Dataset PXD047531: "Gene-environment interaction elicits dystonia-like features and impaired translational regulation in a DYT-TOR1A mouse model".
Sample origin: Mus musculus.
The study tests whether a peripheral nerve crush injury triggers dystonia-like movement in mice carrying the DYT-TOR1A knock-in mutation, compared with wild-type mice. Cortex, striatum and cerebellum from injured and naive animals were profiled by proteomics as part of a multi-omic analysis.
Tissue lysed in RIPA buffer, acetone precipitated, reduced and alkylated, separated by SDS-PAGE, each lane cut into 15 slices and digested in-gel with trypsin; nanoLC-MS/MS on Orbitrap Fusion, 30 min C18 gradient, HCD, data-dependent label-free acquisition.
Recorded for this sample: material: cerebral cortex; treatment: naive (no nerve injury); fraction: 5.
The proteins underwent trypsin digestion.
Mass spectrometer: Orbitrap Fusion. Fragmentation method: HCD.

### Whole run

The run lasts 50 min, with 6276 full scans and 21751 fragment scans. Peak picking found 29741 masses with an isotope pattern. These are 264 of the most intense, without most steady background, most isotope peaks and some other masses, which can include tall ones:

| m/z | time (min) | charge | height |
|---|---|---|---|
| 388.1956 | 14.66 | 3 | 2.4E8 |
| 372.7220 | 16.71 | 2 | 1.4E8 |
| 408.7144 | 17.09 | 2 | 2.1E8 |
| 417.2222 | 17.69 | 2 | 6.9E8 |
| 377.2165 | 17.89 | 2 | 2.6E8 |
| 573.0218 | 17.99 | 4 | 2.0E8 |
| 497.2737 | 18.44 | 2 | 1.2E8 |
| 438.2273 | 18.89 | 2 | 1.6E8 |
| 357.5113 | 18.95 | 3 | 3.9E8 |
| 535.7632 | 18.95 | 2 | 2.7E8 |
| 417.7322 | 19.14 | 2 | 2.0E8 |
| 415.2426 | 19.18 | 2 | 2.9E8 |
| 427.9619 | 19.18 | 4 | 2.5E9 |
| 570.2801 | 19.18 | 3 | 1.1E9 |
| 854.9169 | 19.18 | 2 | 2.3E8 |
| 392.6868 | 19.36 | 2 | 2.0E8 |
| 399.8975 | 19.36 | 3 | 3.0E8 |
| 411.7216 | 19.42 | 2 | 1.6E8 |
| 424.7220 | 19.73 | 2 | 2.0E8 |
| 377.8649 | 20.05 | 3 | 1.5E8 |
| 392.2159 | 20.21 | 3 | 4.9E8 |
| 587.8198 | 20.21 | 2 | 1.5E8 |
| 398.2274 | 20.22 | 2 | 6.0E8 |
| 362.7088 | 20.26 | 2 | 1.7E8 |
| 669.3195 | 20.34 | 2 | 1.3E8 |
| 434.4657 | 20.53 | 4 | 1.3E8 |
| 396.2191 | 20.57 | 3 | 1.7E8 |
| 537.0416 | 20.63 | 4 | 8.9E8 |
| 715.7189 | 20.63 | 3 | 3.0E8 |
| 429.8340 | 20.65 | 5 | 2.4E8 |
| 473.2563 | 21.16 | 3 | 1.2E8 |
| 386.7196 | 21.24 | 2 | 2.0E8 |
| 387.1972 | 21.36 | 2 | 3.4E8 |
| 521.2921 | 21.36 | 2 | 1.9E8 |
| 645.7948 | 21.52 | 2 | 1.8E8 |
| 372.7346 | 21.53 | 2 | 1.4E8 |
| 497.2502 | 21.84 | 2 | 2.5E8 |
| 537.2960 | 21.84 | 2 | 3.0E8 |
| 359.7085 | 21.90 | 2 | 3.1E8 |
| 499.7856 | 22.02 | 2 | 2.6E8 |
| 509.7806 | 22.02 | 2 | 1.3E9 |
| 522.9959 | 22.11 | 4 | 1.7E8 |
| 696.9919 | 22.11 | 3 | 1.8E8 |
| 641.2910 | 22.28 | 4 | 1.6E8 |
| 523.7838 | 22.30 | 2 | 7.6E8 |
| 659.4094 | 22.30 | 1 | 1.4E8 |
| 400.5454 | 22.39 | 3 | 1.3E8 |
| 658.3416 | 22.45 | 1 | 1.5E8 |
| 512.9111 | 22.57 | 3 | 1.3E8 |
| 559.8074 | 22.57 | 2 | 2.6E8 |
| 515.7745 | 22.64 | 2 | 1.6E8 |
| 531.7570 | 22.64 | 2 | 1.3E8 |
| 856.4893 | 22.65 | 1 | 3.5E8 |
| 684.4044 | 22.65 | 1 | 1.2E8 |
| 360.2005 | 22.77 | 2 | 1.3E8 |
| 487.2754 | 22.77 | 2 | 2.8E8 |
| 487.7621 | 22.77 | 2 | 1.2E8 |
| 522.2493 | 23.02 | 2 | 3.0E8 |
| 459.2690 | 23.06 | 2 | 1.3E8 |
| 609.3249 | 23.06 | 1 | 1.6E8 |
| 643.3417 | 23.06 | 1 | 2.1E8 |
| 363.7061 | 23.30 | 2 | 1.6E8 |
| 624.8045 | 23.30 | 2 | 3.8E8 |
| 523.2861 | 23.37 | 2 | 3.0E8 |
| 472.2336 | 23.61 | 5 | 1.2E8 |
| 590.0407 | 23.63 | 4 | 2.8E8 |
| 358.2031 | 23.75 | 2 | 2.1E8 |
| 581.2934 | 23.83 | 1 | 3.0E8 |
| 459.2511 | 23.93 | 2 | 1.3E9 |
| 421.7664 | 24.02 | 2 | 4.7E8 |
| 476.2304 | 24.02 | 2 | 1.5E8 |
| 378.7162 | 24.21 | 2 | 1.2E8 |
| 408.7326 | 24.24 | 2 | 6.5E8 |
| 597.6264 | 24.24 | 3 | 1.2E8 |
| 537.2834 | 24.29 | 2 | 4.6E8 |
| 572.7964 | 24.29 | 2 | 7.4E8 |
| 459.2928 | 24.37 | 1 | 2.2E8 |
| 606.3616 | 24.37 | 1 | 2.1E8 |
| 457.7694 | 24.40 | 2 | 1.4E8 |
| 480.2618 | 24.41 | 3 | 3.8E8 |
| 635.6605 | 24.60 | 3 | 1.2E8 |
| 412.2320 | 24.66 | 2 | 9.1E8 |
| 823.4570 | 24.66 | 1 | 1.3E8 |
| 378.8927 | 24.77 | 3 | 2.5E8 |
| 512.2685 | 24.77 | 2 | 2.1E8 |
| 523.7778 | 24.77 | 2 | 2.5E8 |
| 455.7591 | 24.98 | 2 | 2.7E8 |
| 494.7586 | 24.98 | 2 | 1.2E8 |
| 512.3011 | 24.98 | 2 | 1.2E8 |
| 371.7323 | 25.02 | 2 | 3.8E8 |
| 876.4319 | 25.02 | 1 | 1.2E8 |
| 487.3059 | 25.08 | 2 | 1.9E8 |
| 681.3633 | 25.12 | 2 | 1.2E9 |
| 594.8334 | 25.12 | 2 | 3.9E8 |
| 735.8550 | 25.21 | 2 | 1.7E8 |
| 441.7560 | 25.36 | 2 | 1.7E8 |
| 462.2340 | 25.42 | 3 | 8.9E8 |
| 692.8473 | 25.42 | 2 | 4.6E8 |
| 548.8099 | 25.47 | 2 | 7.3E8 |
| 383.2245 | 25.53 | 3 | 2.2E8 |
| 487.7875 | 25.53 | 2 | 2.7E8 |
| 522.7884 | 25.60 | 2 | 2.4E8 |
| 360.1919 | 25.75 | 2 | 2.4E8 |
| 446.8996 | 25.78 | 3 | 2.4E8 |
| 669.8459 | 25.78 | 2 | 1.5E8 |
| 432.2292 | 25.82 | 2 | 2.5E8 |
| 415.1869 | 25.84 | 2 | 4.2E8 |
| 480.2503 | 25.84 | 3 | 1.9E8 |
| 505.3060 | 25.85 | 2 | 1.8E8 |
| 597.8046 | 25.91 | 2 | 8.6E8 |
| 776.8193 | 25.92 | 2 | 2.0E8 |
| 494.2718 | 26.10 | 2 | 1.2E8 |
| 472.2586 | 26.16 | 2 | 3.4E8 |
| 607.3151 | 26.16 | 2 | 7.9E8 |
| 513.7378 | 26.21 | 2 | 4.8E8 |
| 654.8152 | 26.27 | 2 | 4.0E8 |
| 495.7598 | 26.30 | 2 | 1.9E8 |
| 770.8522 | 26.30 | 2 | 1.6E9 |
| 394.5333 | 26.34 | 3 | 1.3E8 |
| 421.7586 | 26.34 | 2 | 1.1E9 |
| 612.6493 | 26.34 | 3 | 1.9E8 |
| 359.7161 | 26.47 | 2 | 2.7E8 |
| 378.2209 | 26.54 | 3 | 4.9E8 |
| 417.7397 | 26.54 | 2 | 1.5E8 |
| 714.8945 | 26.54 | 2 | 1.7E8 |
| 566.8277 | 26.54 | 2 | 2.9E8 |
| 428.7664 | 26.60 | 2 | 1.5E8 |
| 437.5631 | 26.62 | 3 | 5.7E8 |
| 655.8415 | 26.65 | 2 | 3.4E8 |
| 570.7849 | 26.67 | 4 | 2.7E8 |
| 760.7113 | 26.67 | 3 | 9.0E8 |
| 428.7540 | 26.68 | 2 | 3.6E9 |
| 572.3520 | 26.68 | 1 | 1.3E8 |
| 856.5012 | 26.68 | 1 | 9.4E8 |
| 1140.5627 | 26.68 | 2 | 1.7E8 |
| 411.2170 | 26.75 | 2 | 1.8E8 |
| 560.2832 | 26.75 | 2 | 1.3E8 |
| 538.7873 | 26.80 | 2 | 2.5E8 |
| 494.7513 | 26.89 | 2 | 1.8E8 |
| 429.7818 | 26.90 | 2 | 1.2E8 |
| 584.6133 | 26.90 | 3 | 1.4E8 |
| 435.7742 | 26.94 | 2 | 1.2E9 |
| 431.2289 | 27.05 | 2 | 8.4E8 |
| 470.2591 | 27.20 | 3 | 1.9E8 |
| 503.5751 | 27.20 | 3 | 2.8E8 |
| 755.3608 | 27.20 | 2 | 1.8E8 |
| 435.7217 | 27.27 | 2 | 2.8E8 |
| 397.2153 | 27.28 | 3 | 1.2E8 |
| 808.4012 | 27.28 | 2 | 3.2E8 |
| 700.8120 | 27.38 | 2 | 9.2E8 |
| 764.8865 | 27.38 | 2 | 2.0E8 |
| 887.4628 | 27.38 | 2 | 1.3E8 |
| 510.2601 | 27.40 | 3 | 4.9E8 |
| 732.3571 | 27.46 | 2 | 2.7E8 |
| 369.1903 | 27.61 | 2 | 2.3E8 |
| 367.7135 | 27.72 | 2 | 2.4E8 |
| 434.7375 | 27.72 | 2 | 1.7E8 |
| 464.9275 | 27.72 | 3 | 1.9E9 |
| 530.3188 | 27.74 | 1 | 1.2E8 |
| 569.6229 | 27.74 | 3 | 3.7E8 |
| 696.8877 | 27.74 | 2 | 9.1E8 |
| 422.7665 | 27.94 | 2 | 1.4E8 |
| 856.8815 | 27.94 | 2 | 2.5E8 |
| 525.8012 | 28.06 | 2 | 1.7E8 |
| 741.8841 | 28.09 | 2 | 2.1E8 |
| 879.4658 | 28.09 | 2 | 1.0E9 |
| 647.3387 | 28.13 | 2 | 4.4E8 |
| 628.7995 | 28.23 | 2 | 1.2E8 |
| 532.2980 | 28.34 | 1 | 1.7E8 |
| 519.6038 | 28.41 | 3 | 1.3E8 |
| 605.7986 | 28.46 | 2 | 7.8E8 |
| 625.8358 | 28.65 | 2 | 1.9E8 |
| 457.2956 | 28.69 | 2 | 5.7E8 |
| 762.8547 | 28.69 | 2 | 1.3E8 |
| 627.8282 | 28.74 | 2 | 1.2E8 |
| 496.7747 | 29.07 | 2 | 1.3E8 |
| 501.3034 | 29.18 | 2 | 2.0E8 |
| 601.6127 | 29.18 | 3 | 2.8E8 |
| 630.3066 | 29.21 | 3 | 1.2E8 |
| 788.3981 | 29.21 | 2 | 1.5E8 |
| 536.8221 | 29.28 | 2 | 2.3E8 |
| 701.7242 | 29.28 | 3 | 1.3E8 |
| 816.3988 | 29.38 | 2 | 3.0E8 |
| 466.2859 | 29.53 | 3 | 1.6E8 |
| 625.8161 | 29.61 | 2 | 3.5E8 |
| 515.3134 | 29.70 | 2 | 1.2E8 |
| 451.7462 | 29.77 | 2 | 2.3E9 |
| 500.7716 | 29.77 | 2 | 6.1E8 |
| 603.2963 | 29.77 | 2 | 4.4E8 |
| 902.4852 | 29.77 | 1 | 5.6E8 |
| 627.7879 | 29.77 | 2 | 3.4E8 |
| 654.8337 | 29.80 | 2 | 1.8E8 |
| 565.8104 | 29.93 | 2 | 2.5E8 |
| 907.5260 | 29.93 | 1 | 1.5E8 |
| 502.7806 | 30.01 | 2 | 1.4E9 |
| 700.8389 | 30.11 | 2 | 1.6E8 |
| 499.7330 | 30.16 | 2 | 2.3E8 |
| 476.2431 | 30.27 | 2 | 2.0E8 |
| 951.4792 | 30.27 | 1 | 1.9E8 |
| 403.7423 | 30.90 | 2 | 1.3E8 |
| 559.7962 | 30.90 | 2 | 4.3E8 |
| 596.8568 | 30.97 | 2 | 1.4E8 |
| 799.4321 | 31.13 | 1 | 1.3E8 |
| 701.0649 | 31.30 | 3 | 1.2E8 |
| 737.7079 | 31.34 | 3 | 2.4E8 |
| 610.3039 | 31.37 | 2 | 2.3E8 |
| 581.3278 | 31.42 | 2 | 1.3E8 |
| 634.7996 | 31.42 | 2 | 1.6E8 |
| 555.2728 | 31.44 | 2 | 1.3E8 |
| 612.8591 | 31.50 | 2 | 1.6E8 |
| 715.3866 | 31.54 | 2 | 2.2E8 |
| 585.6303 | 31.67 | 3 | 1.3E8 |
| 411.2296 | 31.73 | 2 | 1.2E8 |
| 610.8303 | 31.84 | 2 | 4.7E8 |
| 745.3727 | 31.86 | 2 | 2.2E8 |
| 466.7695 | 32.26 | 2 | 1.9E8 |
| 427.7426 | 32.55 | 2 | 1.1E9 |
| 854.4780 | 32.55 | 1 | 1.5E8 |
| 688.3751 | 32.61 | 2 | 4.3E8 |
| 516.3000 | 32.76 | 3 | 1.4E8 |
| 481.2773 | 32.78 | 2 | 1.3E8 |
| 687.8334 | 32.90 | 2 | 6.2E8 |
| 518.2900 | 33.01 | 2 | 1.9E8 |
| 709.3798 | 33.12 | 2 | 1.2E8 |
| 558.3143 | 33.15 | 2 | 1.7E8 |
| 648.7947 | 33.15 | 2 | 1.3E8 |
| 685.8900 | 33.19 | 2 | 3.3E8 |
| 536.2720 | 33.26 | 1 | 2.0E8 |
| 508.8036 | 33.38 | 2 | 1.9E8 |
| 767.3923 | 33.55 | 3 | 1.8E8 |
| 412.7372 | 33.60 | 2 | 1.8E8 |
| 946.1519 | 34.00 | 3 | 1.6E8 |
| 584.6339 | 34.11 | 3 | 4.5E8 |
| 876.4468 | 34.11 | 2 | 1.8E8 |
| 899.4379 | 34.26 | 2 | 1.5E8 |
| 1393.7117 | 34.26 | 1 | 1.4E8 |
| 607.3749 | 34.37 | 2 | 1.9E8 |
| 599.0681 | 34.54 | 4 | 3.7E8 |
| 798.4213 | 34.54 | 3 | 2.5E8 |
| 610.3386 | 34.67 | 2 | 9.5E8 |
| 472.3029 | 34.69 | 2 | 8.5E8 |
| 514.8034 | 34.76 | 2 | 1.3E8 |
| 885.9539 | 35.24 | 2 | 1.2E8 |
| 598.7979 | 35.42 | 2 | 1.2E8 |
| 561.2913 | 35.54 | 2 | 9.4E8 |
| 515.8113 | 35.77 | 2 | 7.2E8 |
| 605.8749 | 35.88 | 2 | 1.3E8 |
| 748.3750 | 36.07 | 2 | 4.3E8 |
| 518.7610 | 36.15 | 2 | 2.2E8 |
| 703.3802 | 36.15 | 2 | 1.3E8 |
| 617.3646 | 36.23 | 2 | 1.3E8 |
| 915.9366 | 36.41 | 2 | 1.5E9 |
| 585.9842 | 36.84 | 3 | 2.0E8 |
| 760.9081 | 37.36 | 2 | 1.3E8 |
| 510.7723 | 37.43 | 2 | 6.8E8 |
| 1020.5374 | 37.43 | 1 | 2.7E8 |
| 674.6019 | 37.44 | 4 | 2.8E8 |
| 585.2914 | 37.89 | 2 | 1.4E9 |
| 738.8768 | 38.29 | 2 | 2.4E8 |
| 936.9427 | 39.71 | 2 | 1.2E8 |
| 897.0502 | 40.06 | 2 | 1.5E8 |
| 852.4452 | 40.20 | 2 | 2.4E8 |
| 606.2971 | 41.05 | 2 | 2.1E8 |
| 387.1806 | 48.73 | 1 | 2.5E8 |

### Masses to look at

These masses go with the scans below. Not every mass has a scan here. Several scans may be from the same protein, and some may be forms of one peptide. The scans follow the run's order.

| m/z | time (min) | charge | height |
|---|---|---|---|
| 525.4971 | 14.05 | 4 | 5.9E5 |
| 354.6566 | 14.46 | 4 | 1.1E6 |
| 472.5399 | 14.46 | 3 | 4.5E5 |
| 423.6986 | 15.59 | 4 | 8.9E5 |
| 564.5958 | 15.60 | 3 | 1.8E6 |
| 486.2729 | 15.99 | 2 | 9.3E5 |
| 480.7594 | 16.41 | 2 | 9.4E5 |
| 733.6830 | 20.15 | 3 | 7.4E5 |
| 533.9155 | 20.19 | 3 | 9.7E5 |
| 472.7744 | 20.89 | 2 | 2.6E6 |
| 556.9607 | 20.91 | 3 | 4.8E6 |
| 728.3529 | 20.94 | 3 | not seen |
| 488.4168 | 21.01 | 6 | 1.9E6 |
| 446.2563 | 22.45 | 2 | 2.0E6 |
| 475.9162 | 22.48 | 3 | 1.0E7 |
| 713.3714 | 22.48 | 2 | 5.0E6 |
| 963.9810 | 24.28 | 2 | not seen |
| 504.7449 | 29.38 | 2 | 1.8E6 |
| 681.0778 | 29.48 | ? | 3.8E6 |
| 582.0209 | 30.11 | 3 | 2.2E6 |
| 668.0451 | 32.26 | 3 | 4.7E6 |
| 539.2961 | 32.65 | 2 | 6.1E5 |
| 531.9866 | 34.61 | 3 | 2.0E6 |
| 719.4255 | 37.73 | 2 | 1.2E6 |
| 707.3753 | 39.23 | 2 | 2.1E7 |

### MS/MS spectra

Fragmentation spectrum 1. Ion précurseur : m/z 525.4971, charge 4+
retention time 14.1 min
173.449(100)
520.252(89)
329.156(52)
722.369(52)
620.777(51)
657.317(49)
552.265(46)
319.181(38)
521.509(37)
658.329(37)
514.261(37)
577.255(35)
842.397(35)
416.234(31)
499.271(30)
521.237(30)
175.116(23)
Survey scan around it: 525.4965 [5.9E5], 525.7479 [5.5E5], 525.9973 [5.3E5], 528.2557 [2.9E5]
Assigned peaks: 175.116 = y_1 +R | 520.252 = y_6 | 657.317 = y_7 +H | 329.156 = y_7++ | 842.397 = y_9 +GQ | 577.255 = y_12++ +SSH | 620.777 = y_13++ +S | 552.265 = b_6 | 722.369 = b_8 +LG | 521.237 = p-NH3++++
Assignment: GRHGSGLGHSSSHGQHGSGSGR [fairly high]

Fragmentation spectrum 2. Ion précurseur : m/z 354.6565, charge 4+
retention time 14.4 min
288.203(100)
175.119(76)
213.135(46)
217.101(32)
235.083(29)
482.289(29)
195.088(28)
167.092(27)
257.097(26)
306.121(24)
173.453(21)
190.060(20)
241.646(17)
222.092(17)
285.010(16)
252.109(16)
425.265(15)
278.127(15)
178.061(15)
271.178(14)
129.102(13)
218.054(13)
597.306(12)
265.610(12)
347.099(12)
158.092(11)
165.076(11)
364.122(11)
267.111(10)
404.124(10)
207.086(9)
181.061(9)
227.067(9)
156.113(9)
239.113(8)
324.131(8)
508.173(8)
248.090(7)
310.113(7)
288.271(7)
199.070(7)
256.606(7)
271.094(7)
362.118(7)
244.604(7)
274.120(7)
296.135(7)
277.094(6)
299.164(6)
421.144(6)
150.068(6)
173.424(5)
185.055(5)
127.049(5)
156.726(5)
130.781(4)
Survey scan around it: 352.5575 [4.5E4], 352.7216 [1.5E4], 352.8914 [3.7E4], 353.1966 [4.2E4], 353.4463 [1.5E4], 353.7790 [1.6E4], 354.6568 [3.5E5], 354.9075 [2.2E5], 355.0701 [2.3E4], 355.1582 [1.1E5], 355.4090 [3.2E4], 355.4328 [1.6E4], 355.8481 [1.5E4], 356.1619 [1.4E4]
Assigned peaks: 175.119 = y_1 +R | 288.203 = y_2 +I | 425.265 = y_3 +H | 213.135 = y_3++ | 482.289 = y_4 +G | 241.646 = y_4++ | 597.306 = y_5 +D | 299.164 = y_5++ | 252.109 = b_2 +NH | 158.092 = y_1-NH3 | 271.178 = y_2-NH3 | 235.083 = b_2-NH3 | 364.122 = b_3-NH3 | 421.144 = b_4-NH3 | 167.092 = int GH-CO | 195.088 = int GH | 239.113 = int HE-CO | 267.111 = int HE | 306.121 = int HEG-H2O | 310.113 = int DGH | 324.131 = int HEG
Assignment: NHEGHEDDGHIR [high]

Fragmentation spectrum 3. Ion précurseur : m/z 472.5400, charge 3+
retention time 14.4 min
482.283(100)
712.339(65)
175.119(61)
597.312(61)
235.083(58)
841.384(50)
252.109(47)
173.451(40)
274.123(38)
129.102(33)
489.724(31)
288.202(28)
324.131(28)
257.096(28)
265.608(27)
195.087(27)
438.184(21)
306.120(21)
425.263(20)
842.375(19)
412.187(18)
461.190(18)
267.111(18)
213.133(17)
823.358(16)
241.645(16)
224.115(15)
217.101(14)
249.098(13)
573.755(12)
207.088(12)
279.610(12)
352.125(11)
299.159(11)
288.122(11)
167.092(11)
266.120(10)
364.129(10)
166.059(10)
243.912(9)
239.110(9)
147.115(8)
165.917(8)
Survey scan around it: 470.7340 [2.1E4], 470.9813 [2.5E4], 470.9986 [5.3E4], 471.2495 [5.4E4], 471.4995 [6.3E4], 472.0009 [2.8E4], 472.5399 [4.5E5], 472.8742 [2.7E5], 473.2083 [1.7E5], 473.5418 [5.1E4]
The same neutral mass as scan 2, at another charge and at about the same time. Shared peaks include scan 2's y_1, y_2, y_3, y_3++, y_4, y_4++, y_5 and y_5++.
Assigned peaks: 175.119 = y_1 +R | 288.202 = y_2 +I | 425.263 = y_3 +H | 213.133 = y_3++ | 482.283 = y_4 +G | 241.645 = y_4++ | 597.312 = y_5 +D | 299.159 = y_5++ | 712.339 = y_6 +D | 841.384 = y_7 +E | 489.724 = y_8++ +H | 252.109 = b_2 +NH | 288.122 = b_5++ +EGH | 823.358 = y_7-H2O | 412.187 = y_7-H2O++ | 573.755 = y_10-H2O++ | 235.083 = b_2-NH3 | 364.129 = b_3-NH3 | 279.610 = b_5-NH3++ | 224.115 = a_2 | 167.092 = int GH-CO | 195.087 = int GH | 249.098 = int HE-H2O | 267.111 = int HE | 306.120 = int HEG-H2O | 324.131 = int HEG | 461.190 = int HEGH
Assignment: NHEGHEDDGHIR [high]

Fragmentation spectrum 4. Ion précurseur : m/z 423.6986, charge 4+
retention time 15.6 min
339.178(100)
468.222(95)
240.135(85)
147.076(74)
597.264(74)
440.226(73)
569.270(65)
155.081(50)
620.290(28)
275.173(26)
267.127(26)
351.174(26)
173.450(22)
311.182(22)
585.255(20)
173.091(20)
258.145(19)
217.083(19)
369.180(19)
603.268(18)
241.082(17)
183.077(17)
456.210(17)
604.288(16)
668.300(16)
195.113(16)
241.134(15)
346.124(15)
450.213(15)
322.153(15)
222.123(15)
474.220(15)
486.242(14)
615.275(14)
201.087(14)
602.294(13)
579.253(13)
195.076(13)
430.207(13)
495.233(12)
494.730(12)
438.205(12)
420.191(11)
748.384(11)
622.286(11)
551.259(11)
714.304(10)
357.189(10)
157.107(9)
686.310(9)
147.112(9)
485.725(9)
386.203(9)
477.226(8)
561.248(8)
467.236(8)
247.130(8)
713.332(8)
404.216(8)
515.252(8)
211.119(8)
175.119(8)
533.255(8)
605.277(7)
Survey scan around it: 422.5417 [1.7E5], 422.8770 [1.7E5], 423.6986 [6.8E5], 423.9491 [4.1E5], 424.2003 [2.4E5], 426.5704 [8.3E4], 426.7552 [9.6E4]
Assigned peaks: 147.076 = y_1 +Q | 275.173 = y_2 +K | 404.216 = y_3 +E | 533.255 = y_4 +E | 620.290 = y_5 +S | 748.384 = y_6 +K | 668.300 = y_11++ | 201.087 = b_2 +EA | 357.189 = b_3 +R | 615.275 = b_5 +EE | 686.310 = b_6 +A | 258.145 = y_2-NH3 | 386.203 = y_3-H2O | 515.252 = y_4-H2O | 603.268 = y_5-NH3 | 430.207 = y_7-H2O++ | 494.730 = y_8-H2O++ | 183.077 = b_2-H2O | 339.178 = b_3-H2O | 468.222 = b_4-H2O | 597.264 = b_5-H2O | 173.091 = a_2 | 217.083 = int SE | 346.124 = int SEE | 474.220 = int EEKS | 495.233 = y_8-H2O++ iso1
Assignment: EAREEAEEKSEEKQ [high]

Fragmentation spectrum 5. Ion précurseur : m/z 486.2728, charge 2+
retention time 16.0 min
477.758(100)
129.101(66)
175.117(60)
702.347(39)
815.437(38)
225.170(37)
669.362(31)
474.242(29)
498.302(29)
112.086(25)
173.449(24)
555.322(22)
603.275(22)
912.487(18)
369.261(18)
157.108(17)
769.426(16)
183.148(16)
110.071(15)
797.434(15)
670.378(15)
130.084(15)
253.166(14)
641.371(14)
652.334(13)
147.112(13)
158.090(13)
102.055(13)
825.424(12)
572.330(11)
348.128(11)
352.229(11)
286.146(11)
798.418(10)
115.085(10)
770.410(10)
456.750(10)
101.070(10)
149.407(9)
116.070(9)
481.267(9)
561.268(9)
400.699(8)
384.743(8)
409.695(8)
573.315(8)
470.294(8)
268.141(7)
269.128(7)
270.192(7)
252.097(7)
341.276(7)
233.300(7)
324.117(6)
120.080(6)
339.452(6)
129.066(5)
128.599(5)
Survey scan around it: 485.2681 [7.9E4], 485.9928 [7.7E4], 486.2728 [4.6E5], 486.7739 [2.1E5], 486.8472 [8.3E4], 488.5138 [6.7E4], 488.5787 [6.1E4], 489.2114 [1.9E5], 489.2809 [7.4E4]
Assigned peaks: 175.117 = y_1 +R | 474.242 = y_4 +GNQ | 603.275 = y_5 +E | 702.347 = y_6 +V | 815.437 = y_7 +L | 270.192 = b_2 +RL | 369.261 = b_3 +V | 498.302 = b_4 +E | 555.322 = b_5 +G | 669.362 = b_6 +N | 797.434 = b_7 +Q | 157.108 = y_1-H2O | 158.090 = y_1-NH3 | 286.146 = y_2-NH3 | 798.418 = y_7-NH3 | 253.166 = b_2-NH3 | 352.229 = b_3-NH3 | 652.334 = b_6-NH3 | 641.371 = a_6 | 769.426 = a_7 | 477.758 = p-NH3++ | 101.070 = imm(Q) | 102.055 = imm(E) | 112.086 = imm(R-NH3)
Assignment: RLVEGNQR [high]

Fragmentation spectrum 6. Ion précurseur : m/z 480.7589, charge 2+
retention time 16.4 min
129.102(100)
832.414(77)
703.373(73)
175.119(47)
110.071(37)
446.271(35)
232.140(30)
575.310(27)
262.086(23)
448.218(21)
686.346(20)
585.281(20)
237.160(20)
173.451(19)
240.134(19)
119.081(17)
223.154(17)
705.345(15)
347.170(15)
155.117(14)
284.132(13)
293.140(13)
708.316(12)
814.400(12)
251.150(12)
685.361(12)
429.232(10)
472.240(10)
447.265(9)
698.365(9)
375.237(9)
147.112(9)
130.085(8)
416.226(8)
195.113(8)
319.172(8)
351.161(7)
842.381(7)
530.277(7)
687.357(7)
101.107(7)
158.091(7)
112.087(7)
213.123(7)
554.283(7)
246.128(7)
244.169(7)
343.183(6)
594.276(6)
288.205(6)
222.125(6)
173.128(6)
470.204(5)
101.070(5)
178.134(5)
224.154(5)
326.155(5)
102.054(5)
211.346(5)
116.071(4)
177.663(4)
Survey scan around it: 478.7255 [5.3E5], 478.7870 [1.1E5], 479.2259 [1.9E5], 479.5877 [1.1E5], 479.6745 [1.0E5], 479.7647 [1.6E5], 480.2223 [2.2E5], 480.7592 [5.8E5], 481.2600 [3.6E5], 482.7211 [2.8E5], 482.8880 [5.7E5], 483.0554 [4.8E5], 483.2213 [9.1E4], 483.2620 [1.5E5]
Assigned peaks: 175.119 = y_1 +R | 288.205 = y_2 +L | 375.237 = y_3 +S | 446.271 = y_4 +A | 575.310 = y_5 +E | 703.373 = y_6 +Q | 832.414 = y_7 +E | 158.091 = y_1-NH3 | 685.361 = y_6-H2O | 686.346 = y_6-NH3 | 343.183 = y_6-H2O++ | 814.400 = y_7-H2O | 240.134 = b_2-H2O | 101.107 = a_1 | 472.240 = p-NH3++ | 101.070 = imm(Q) | 102.054 = imm(E) | 112.087 = imm(R-NH3)
Assignment: KEQEASLR [high]

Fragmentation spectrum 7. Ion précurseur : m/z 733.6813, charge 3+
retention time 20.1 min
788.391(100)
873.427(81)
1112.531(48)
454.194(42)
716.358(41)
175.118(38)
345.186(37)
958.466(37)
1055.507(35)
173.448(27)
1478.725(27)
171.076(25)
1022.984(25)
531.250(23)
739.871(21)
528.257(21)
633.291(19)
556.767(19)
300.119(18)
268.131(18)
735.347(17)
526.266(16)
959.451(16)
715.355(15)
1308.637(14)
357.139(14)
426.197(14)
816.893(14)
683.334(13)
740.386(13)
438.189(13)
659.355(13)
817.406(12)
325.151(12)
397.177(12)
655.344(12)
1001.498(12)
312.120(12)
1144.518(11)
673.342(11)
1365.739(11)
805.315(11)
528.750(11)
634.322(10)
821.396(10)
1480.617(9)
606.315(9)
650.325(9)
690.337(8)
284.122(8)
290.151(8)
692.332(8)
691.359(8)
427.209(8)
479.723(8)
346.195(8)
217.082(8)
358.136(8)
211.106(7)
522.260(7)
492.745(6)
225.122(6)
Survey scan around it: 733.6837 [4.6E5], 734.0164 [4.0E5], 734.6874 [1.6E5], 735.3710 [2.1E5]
Assigned peaks: 175.118 = y_1 +R | 345.186 = y_3 +P(ox)G | 531.250 = y_5 +GE | 659.355 = y_6 +K | 788.391 = y_7 +E | 958.466 = y_9 +P(ox)G | 1055.507 = y_10 +P | 528.257 = y_10++ | 1112.531 = y_11 +G | 556.767 = y_11++ | 606.315 = y_12++ +V | 1308.637 = y_13 +P | 683.334 = y_14++ +G | 1478.725 = y_15 +P(ox) | 739.871 = y_15++ | 816.893 = y_17++ +GP | 873.427 = y_18++ +P(ox) | 1022.984 = y_21++ +P(ox)GE | 268.131 = b_3 +GPP(ox) | 325.151 = b_4 +G | 454.194 = b_5 +E | 1144.518 = b_13 | 426.197 = a_5 | 171.076 = int P(ox)G | 211.106 = int PP(ox) | 300.119 = int P(ox)GE | 357.139 = int GEP(ox)G
Assignment: GPP(ox)GEP(ox)GPP(ox)GPVGPP(ox)GEKGEP(ox)GR [medium]; or GP(ox)PGEP(ox)GPP(ox)GPVGPP(ox)GEKGEP(ox)GR [very low]

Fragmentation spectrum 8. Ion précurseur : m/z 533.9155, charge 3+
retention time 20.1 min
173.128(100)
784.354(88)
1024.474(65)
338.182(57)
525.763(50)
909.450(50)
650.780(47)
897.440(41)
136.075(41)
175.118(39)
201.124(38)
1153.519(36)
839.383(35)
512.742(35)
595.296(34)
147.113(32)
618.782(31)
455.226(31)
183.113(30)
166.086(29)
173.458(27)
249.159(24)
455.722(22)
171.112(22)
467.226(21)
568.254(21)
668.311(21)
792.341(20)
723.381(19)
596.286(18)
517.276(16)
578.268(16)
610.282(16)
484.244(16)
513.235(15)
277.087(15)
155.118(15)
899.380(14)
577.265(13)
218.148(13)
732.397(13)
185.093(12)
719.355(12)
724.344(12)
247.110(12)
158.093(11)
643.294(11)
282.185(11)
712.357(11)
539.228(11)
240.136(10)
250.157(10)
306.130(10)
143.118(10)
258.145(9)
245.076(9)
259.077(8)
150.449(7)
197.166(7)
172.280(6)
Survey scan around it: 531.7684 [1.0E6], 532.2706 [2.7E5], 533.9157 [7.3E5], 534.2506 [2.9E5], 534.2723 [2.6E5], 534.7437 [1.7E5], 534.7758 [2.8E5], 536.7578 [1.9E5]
Assigned peaks: 175.118 = y_1 +R | 338.182 = y_2 +Y | 467.226 = y_3 +E | 723.381 = y_5 +KQ | 909.450 = y_7 +GE | 455.226 = y_7++ | 1024.474 = y_8 +N(deam) | 512.742 = y_8++ | 1153.519 = y_9 +E | 577.265 = y_9++ | 650.780 = y_10++ +M(ox) | 201.124 = b_2 +VT | 158.093 = y_1-NH3 | 578.268 = y_4-NH3 | 568.254 = y_9-H2O++ | 618.782 = y_10-CH4SO++ | 183.113 = b_2-H2O | 282.185 = b_3-H2O | 173.128 = a_2 | 240.136 = int EK-H2O | 245.076 = int EN(deam) | 247.110 = int VM(ox) | 258.145 = int EK | 259.077 = int M(ox)E-H2O | 277.087 = int M(ox)E | 136.075 = imm(Y)
Assignment: VTVM(ox)EN(deam)GEKQEYR [high]

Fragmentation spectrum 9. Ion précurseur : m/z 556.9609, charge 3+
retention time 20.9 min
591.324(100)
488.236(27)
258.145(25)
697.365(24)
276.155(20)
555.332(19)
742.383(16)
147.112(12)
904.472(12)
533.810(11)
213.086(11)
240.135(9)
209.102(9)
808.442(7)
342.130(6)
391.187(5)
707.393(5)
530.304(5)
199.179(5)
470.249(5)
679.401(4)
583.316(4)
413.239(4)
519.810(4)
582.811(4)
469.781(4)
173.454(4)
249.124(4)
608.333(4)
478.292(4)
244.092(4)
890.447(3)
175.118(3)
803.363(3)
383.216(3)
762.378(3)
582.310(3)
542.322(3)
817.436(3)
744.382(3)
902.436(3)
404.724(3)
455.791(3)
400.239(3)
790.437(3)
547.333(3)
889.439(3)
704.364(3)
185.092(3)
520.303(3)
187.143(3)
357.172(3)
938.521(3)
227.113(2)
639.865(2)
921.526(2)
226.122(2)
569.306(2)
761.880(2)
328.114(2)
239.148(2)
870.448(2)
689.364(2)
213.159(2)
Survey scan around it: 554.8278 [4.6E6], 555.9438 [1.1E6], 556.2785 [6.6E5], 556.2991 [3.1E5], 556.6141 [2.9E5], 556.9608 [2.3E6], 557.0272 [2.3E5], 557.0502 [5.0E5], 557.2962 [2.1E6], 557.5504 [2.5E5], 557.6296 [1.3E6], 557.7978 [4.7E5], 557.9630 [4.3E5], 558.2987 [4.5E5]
Assigned peaks: 147.112 = y_1 +K | 276.155 = y_2 +E | 391.187 = y_3 +D | 488.236 = y_4 +P | 400.239 = b_3 +SRR | 413.239 = b_7++ | 469.781 = b_8++ +L | 533.810 = b_9++ +Q | 591.324 = b_10++ +D | 697.365 = b_12++ +PD | 761.880 = b_13++ +E | 258.145 = y_2-H2O | 704.364 = y_12-H2O++ | 227.113 = b_2-NH3 | 383.216 = b_3-NH3 | 608.333 = b_5-NH3 | 707.393 = b_6-NH3 | 808.442 = b_7-NH3 | 404.724 = b_7-NH3++ | 921.526 = b_8-NH3 | 582.811 = b_10-NH3++ | 185.092 = int DP-CO | 213.086 = int DP | 244.092 = int QD | 328.114 = int DPD | 342.130 = int PDE | 583.316 = b_10-NH3++ iso1 | 762.378 = b_13++ iso1
Assignment: SRRPQVTLQDPDEK [high]

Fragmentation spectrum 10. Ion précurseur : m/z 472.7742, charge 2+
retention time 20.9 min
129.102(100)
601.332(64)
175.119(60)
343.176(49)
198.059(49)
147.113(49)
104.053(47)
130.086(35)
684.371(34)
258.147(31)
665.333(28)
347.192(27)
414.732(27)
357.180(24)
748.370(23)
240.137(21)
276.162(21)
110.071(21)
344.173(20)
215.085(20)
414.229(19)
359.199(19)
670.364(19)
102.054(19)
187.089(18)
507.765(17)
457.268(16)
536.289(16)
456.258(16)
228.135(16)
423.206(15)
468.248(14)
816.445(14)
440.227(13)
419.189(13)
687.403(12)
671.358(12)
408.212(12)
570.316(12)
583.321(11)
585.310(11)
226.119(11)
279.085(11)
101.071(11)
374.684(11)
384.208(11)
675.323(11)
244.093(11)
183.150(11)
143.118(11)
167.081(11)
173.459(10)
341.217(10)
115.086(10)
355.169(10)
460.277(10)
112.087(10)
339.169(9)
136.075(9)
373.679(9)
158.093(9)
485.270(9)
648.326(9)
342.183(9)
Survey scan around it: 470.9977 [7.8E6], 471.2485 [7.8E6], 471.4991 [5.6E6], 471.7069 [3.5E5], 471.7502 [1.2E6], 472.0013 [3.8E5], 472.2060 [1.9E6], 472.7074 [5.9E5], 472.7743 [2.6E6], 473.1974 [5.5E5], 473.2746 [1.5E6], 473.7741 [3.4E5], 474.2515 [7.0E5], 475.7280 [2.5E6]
Assigned peaks: 147.113 = y_1 +K | 347.192 = y_3 +AE | 460.277 = y_4 +L | 687.403 = y_6 +NL | 816.445 = y_7 +E | 258.147 = b_2 +KE | 485.270 = b_4 +NL | 129.102 = y_1-H2O | 130.086 = y_1-NH3 | 240.137 = b_2-H2O | 468.248 = b_4-NH3 | 102.054 = imm(E)
Assignment: KENLLAEK [high]

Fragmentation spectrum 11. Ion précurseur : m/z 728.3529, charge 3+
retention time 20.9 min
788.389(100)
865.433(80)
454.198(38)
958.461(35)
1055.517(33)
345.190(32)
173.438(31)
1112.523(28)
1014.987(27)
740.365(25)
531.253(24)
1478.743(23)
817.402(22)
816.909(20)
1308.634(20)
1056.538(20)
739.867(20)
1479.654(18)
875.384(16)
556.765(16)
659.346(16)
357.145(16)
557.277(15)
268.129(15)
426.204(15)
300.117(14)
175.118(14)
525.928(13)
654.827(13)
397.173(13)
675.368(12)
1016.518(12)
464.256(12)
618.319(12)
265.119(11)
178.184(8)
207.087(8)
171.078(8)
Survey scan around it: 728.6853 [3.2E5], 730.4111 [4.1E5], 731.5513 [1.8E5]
Assigned peaks: 175.118 = y_1 +R | 345.190 = y_3 +P(ox)G | 531.253 = y_5 +GE | 659.346 = y_6 +K | 788.389 = y_7 +E | 958.461 = y_9 +P(ox)G | 1055.517 = y_10 +P | 1112.523 = y_11 +G | 556.765 = y_11++ | 1308.634 = y_13 +PV | 654.827 = y_13++ | 1478.743 = y_15 +P(ox)G | 739.867 = y_15++ | 816.909 = y_17++ +GP | 865.433 = y_18++ +P | 1014.987 = y_21++ +P(ox)GE | 268.129 = b_3 +GPP(ox) | 454.198 = b_5 +GE | 875.384 = b_10 | 171.078 = int P(ox)G | 300.117 = int P(ox)GE | 397.173 = int PP(ox)GE | 740.365 = y_15++ iso1
Assignment: GPP(ox)GEPGPP(ox)GPVGPP(ox)GEKGEP(ox)GR [low]

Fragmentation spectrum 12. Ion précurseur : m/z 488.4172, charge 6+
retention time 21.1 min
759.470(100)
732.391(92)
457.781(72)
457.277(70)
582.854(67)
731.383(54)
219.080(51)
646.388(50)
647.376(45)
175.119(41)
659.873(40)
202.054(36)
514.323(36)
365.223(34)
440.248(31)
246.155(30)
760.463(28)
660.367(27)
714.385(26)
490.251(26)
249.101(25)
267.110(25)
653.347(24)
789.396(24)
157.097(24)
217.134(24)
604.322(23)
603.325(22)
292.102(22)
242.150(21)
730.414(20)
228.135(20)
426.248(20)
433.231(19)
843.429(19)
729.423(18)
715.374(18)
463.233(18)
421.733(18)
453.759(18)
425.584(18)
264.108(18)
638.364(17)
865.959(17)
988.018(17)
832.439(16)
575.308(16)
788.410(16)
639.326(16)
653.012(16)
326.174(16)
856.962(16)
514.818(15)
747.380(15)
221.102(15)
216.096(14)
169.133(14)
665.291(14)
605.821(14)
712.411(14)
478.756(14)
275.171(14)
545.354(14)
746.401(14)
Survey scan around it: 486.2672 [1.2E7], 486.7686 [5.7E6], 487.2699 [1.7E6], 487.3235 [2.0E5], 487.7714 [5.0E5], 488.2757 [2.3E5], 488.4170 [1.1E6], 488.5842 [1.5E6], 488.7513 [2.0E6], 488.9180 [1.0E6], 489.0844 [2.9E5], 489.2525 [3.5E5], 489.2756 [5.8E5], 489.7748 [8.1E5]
Assigned peaks: 175.119 = y_1 +R | 545.354 = y_4 +TIR | 365.223 = y_6++ +PS | 457.781 = y_8++ +GK | 514.323 = y_9++ +I | 582.854 = y_10++ +H | 865.959 = y_16++ | 988.018 = y_18++ +PF | 157.097 = b_2 +GV | 228.135 = b_3 +A | 712.411 = y_6-NH3 | 638.364 = y_11-NH3++ | 856.962 = y_16-H2O++ | 326.174 = int PVE | 463.233 = int PVEH
Assignment: GVAM(ox)NPVEHPFGGGNH(ox)QHIGKPSTIRR [very low]; or GVAM(ox)NPVEHPFGGGNHQH(ox)IGKPSTIRR [very low]

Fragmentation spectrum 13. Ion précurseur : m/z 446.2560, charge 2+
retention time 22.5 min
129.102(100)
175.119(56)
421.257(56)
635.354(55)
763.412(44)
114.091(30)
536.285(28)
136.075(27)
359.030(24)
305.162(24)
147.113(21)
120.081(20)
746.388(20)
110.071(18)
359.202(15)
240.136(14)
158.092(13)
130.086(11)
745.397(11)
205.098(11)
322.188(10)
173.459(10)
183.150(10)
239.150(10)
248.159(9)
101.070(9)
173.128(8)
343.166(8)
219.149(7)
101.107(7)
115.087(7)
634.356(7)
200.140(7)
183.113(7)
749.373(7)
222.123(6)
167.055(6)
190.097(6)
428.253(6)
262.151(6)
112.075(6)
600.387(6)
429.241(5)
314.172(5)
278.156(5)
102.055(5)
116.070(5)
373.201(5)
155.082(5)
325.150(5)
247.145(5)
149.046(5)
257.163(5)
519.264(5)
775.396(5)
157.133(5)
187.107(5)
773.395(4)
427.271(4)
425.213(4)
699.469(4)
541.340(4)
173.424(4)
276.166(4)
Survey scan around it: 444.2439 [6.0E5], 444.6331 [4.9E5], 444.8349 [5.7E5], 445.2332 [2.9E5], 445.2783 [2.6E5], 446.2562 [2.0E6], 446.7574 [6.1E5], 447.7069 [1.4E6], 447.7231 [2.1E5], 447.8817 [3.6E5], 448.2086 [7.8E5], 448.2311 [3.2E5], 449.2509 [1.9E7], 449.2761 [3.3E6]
Assigned peaks: 175.119 = y_1 +R | 322.188 = y_2 +F | 421.257 = y_3 +V | 536.285 = y_4 +D | 635.354 = y_5 +V | 763.412 = y_6 +Q | 257.163 = b_2 +KQ | 359.202 = b_6++ | 158.092 = y_1-NH3 | 305.162 = y_2-NH3 | 519.264 = y_4-NH3 | 745.397 = y_6-H2O | 746.388 = y_6-NH3 | 373.201 = y_6-H2O++ | 239.150 = b_2-H2O | 240.136 = b_2-NH3 | 101.107 = a_1 | 219.149 = int VF-CO | 247.145 = int VF | 314.172 = int VDV | 101.070 = imm(Q) | 120.081 = imm(F)
Assignment: KQVDVFR [high]

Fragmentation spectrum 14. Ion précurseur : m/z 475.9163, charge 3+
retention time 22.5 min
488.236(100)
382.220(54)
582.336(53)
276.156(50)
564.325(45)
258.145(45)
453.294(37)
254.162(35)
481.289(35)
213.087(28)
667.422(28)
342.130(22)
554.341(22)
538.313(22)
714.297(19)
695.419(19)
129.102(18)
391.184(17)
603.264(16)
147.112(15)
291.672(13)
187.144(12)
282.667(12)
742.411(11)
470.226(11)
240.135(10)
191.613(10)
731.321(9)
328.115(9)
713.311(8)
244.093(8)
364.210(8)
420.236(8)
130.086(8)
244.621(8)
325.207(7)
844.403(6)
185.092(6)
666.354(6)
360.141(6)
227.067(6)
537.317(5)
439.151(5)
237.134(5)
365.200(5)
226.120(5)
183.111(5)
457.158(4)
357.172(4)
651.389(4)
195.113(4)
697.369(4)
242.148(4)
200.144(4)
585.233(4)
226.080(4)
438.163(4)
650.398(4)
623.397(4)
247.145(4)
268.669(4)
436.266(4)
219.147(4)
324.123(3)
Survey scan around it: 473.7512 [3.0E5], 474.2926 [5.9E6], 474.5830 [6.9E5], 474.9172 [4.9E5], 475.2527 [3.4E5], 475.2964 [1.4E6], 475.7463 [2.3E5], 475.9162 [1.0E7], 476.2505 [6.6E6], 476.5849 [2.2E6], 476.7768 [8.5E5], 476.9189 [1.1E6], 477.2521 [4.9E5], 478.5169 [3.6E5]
Against scan 9, this peptide measures about 243.13 Da lighter. The peaks in common include that scan's y_1, y_2, y_3 and y_4. Moved by the same mass, divided by the ion's charge: scan 9's b_7++ to 291.672 (b_5++ here).
Assigned peaks: 147.112 = y_1 +K | 276.156 = y_2 +E | 391.184 = y_3 +D | 488.236 = y_4 +P | 244.621 = y_4++ | 603.264 = y_5 +D | 731.321 = y_6 +Q | 844.403 = y_7 +L | 254.162 = b_2 +RP | 382.220 = b_3 +Q | 191.613 = b_3++ | 481.289 = b_4 +V | 582.336 = b_5 +T | 291.672 = b_5++ | 695.419 = b_6 +L | 129.102 = y_1-H2O | 130.086 = y_1-NH3 | 258.145 = y_2-H2O | 470.226 = y_4-H2O | 713.311 = y_6-H2O | 714.297 = y_6-NH3 | 237.134 = b_2-NH3 | 364.210 = b_3-H2O | 564.325 = b_5-H2O | 282.667 = b_5-H2O++ | 453.294 = a_4 | 554.341 = a_5 | 667.422 = a_6 | 185.092 = int DP-CO | 213.087 = int DP | 226.120 = int PQ | 242.148 = int LQ | 244.093 = int QD | 328.115 = int DPD | 342.130 = int PDE | 457.158 = int DPDE
Assignment: RPQVTLQDPDEK [high]

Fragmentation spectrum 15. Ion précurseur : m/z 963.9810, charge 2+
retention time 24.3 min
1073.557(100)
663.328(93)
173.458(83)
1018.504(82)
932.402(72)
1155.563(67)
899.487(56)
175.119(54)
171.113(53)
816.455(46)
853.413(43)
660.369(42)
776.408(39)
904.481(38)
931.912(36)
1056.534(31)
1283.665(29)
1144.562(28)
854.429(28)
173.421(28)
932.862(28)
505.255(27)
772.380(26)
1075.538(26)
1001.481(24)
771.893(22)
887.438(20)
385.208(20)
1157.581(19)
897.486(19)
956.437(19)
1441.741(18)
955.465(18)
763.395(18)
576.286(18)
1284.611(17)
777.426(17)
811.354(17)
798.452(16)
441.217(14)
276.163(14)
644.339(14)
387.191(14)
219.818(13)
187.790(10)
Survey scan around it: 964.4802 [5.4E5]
Assigned peaks: 175.119 = y_1 +R | 505.255 = y_4 +GC(cam)L | 576.286 = y_5 +A | 663.328 = y_6 +S | 776.408 = y_7 +I | 904.481 = y_8 +Q | 1018.504 = y_9 +N | 1155.563 = y_10 +H | 171.113 = b_2 +VA | 385.208 = b_4 +VD | 772.380 = b_8 | 887.438 = y_8-NH3 | 1001.481 = y_9-NH3 | 955.465 = p-NH3++
Assignment: VAVDTGTQHNQISAGC(cam)LR [high]

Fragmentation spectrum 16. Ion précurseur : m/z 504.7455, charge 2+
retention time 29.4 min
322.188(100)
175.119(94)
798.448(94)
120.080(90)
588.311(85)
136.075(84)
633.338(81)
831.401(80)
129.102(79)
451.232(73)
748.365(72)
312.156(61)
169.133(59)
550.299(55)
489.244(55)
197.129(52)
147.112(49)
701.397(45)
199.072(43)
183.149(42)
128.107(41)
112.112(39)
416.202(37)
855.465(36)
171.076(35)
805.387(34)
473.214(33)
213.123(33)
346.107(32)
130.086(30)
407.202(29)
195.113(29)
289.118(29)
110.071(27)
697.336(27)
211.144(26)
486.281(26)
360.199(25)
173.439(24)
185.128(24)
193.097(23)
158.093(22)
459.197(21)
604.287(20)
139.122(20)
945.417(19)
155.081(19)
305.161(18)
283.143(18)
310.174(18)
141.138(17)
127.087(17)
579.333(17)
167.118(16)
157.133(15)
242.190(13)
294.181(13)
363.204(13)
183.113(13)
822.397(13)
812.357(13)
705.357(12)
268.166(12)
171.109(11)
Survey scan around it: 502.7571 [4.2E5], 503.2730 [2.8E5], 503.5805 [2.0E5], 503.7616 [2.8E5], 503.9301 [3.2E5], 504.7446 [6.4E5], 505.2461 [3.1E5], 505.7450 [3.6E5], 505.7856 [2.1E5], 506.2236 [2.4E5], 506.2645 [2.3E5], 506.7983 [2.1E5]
Assigned peaks: 175.119 = y_1 +R | 322.188 = y_2 +F | 451.232 = y_3 +E | 550.299 = y_4 +V | 697.336 = y_5 +M(ox) | 812.357 = y_6 +D | 197.129 = b_2 +(+26)-IG | 312.156 = b_3 +D | 459.197 = b_4 +M(ox) | 158.093 = y_1-NH3 | 305.161 = y_2-NH3 | 633.338 = y_5-CH4SO | 748.365 = y_6-CH4SO | 805.387 = y_7-CH4SO | 112.112 = a_1 | 169.133 = a_2 | 120.080 = imm(F)
Assignment: (+26)-IGDM(ox)VEFR [fairly high]

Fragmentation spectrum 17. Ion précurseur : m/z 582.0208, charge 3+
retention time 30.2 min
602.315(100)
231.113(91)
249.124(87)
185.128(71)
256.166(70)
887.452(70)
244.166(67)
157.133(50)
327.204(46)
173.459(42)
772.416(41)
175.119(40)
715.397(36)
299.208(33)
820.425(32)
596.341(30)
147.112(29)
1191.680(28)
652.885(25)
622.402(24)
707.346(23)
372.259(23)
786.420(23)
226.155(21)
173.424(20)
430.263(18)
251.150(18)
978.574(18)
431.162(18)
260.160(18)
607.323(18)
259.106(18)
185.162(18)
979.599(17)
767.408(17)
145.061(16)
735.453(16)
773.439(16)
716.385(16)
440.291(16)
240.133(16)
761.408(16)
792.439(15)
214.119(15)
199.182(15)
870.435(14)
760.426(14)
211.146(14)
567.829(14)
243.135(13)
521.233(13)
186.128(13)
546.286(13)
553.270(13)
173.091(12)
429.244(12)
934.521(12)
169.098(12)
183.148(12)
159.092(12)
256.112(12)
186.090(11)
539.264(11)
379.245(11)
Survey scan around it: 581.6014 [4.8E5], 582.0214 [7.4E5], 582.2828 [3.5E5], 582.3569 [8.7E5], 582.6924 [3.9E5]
Assigned peaks: 147.112 = y_1 +K | 244.166 = y_2 +P | 372.259 = y_3 +K | 622.402 = y_5 +HI | 978.574 = y_8 +DQI | 567.829 = y_10++ +GV | 1191.680 = y_11 +G | 596.341 = y_11++ | 652.885 = y_12++ +L | 185.128 = b_2 +LA | 256.166 = b_3 +A | 327.204 = b_4 +A | 440.291 = b_5 +I | 226.155 = y_2-H2O | 157.133 = a_2 | 299.208 = a_4 | 214.119 = int AAA | 379.245 = int HIK
Assignment: LAAAILGGVDQIHIKPK [high]

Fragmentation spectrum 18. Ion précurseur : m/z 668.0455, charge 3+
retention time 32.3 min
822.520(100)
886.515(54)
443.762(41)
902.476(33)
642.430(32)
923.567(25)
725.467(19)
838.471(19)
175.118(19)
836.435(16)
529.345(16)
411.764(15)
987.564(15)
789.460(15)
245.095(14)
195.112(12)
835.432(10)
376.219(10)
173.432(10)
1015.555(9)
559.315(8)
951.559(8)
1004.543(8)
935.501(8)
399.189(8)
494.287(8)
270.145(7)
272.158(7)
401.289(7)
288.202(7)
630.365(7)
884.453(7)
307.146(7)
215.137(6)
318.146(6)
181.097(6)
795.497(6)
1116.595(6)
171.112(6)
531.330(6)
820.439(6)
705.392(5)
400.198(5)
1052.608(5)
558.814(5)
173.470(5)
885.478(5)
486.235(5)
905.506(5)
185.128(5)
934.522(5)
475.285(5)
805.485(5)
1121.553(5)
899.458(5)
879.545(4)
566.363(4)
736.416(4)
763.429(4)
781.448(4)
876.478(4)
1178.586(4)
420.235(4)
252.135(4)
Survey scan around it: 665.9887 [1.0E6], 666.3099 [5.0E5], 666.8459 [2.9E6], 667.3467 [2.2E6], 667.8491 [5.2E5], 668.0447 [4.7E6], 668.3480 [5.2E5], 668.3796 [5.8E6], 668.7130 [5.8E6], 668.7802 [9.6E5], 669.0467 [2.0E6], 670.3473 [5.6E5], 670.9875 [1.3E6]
Assigned peaks: 175.118 = y_1 +R | 288.202 = y_2 +I | 401.289 = y_3 +L | 529.345 = y_4 +Q | 642.430 = y_5 +L | 789.460 = y_6 +M(ox) | 886.515 = y_7 +P | 443.762 = y_7++ | 987.564 = y_8 +T | 494.287 = y_8++ | 630.365 = b_6 | 902.476 = b_10 | 1015.555 = b_11 +I | 1116.595 = b_12 +T | 558.814 = b_12++ | 725.467 = y_6-CH4SO | 822.520 = y_7-CH4SO | 411.764 = y_7-CH4SO++ | 923.567 = y_8-CH4SO | 566.363 = b_6-CH4SO | 838.471 = b_10-CH4SO | 884.453 = b_10-H2O | 951.559 = b_11-CH4SO | 1052.608 = b_12-CH4SO | 905.506 = b_18-H2O++ | 272.158 = int TGI | 318.146 = int LGM(ox) | 486.235 = int PM(ox)LQ
Assignment: KLGM(ox)IAGGTGITPM(ox)LQLIR [high]

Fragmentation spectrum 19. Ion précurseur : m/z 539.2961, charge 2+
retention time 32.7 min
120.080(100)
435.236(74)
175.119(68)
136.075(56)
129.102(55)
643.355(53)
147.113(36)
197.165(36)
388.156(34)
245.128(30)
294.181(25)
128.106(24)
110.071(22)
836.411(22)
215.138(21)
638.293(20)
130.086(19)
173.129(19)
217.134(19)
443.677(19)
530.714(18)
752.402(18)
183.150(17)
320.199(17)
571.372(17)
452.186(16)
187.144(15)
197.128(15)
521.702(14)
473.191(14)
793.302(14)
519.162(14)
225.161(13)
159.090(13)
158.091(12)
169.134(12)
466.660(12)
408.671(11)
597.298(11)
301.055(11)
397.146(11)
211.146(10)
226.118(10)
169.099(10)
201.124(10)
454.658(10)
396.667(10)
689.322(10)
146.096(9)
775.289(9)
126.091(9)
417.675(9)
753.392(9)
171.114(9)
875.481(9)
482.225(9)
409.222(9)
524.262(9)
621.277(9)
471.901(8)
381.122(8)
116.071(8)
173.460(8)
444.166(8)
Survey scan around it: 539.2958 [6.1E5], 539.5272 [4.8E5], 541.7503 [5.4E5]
Assigned peaks: 175.119 = y_1 +R | 435.236 = y_3 +PY | 126.091 = b_1 +(+26)-V | 225.161 = b_2 +V | 643.355 = b_5 +FRD | 158.091 = y_1-NH3 | 836.411 = y_6-NH3 | 197.165 = a_2 | 120.080 = imm(F) | 136.075 = imm(Y)
Assignment: (+26)-VVFRDPYR [medium]

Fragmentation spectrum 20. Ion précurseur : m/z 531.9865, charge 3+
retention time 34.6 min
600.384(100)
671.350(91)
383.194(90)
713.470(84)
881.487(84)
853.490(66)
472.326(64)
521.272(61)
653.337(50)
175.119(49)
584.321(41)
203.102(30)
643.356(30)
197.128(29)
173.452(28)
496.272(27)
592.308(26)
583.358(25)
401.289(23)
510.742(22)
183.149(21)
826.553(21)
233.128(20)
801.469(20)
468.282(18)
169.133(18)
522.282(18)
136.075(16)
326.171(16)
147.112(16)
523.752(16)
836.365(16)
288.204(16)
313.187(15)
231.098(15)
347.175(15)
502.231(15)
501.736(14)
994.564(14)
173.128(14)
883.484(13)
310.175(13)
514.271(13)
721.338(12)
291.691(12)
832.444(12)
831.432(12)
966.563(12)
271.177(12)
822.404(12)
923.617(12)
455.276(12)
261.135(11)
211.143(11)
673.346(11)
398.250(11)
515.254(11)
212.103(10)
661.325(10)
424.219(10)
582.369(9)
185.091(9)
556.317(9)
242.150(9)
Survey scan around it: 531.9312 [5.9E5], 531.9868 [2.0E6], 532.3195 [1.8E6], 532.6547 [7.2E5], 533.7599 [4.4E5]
Assigned peaks: 175.119 = y_1 +R | 288.204 = y_2 +I | 401.289 = y_3 +L | 472.326 = y_4 +A | 600.384 = y_5 +Q | 713.470 = y_6 +L | 826.553 = y_7 +L | 398.250 = b_3 +RLQ | 455.276 = b_4 +G | 584.321 = b_5 +E | 671.350 = b_6 +S | 881.487 = b_8 +PL | 994.564 = b_9 +L | 271.177 = y_2-NH3 | 583.358 = y_5-NH3 | 653.337 = b_6-H2O | 643.356 = a_6 | 853.490 = a_8 | 183.149 = int PL-CO | 185.091 = int SP | 211.143 = int PL | 242.150 = int LQ | 313.187 = int LQA
Assignment: RLQGESPLLQALIR [high]

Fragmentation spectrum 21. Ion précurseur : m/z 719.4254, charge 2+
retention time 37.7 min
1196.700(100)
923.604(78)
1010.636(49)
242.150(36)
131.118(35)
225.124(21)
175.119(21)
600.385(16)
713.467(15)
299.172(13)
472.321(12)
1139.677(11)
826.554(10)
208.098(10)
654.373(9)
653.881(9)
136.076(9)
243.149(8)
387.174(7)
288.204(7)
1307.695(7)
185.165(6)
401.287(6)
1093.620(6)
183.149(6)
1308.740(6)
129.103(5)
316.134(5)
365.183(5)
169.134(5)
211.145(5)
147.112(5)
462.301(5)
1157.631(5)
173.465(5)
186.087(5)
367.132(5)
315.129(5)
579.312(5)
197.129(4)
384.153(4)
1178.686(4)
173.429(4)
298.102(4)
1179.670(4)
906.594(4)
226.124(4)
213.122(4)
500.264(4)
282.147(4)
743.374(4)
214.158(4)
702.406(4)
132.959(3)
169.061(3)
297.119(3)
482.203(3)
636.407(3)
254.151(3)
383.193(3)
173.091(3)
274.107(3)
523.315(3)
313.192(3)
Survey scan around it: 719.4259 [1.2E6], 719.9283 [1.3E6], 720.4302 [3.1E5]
Against scan 20, this peptide measures about 156.10 Da lighter. Shared peaks include scan 20's y_1, y_2, y_3, y_4, y_5, y_6 and y_7. Shifted by that mass: that scan's b_3 to 242.150 (b_2 here), b_4 to 299.172 (b_3 here).
Assigned peaks: 175.119 = y_1 +R | 288.204 = y_2 +I | 401.287 = y_3 +L | 472.321 = y_4 +A | 600.385 = y_5 +Q | 713.467 = y_6 +L | 826.554 = y_7 +L | 923.604 = y_8 +P | 462.301 = y_8++ | 1010.636 = y_9 +S | 1139.677 = y_10 +E | 1196.700 = y_11 +G | 242.150 = b_2 +LQ | 299.172 = b_3 +G | 1178.686 = y_11-H2O | 1179.670 = y_11-NH3 | 653.881 = y_12-H2O++ | 654.373 = y_12-NH3++ | 225.124 = b_2-NH3 | 282.147 = b_3-NH3 | 214.158 = a_2 | 183.149 = int PL-CO | 186.087 = int QG | 211.145 = int PL | 297.119 = int QGE-H2O | 315.129 = int QGE | 636.407 = int PLLQAL
Assignment: LQGESPLLQALIR [high]

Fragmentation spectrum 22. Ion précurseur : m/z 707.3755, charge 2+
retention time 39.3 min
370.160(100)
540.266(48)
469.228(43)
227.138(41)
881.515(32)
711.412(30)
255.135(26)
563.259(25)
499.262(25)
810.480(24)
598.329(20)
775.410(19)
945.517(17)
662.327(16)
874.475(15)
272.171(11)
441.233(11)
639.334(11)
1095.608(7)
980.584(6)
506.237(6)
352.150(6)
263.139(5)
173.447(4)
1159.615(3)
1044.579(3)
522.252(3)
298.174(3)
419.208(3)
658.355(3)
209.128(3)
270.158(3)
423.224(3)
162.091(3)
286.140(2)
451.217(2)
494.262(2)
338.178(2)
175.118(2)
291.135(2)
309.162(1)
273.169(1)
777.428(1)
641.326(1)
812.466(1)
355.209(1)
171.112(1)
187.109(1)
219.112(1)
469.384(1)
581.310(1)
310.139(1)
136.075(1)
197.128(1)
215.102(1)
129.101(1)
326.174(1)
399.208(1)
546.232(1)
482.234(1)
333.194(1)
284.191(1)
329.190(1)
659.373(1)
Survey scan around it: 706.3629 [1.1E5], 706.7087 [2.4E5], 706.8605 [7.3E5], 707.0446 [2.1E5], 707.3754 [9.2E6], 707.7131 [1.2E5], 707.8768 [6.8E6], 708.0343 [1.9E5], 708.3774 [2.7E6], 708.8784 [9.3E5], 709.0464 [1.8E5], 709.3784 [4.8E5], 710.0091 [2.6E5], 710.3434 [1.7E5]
Assigned peaks: nothing assigned
Assignment: no confident match

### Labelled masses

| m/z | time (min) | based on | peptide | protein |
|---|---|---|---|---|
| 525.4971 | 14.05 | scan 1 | GRHGSGLGHSSSHGQHGSGSGR | HRNR of Homo sapiens, a contaminant |
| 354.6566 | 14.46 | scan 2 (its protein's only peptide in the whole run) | NHEGHEDDGHIR | Stub1 (rests on one peptide) |
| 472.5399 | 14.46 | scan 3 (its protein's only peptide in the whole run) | NHEGHEDDGHIR | Stub1 (rests on one peptide) |
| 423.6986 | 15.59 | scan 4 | EAREEAEEKSEEKQ | Ranbp1 |
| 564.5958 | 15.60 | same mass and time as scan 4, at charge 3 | EAREEAEEKSEEKQ | Ranbp1 |
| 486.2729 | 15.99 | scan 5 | RLVEGNQR | Nrip2 |
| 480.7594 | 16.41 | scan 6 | KEQEASLR | Nrip2 |
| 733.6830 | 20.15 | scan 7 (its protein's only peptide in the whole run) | GPP(ox)GEP(ox)GPP(ox)GPVGPP(ox)GEKGEP(ox)GR (uncertain) | C1ql3, if the peptide is right (rests on one peptide) |
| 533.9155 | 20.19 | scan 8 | VTVM(ox)EN(deam)GEKQEYR | Fbll1 |
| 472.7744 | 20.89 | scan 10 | KENLLAEK | Tusc3 |
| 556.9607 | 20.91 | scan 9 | SRRPQVTLQDPDEK | Cyb5r1 |
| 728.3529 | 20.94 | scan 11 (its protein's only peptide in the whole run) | GPP(ox)GEPGPP(ox)GPVGPP(ox)GEKGEP(ox)GR (uncertain) | C1ql3, if the peptide is right (rests on one peptide) |
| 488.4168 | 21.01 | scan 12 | GVAM(ox)NPVEHPFGGGNH(ox)QHIGKPSTIRR (only a guess) | Rpl8, if the peptide is right |
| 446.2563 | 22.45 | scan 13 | KQVDVFR | Psme2 |
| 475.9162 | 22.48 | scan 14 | RPQVTLQDPDEK | Cyb5r1 |
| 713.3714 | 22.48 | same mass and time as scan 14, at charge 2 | RPQVTLQDPDEK | Cyb5r1 |
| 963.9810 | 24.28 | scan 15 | VAVDTGTQHNQISAGC(cam)LR | Nrip2 |
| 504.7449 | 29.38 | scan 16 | (+26)-IGDM(ox)VEFR | Cyb5r1 |
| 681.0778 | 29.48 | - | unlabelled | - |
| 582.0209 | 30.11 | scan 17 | LAAAILGGVDQIHIKPK | Fbll1 |
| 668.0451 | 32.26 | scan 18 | KLGM(ox)IAGGTGITPM(ox)LQLIR | Cyb5r1 |
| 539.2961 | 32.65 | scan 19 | (+26)-VVFRDPYR (uncertain) | Rpl8, if the peptide is right |
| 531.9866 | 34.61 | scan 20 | RLQGESPLLQALIR | Nrip2 |
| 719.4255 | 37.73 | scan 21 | LQGESPLLQALIR | Nrip2 |
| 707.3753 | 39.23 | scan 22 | unlabelled | - |

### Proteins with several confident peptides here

- Scans 5, 6, 15, 20 and 21: 5 peptides of Nuclear receptor-interacting protein 2 (Nrip2, Q9JHR9). These scans cover residues 16-23, 72-93 and 121-138 of its 270 residues.
- Scans 8 and 17: 2 peptides of RNA 2'-O-methyltransferase FBLL1 (Fbll1, Q80WS3). These scans cover residues 117-129 and 138-154 of its 314 residues.
- Scans 9, 14, 16 and 18: 4 peptides of NADH-cytochrome b5 reductase 1 (Cyb5r1, Q9DB73). These scans cover residues 33-46, 140-147 and 178-196 of its 305 residues.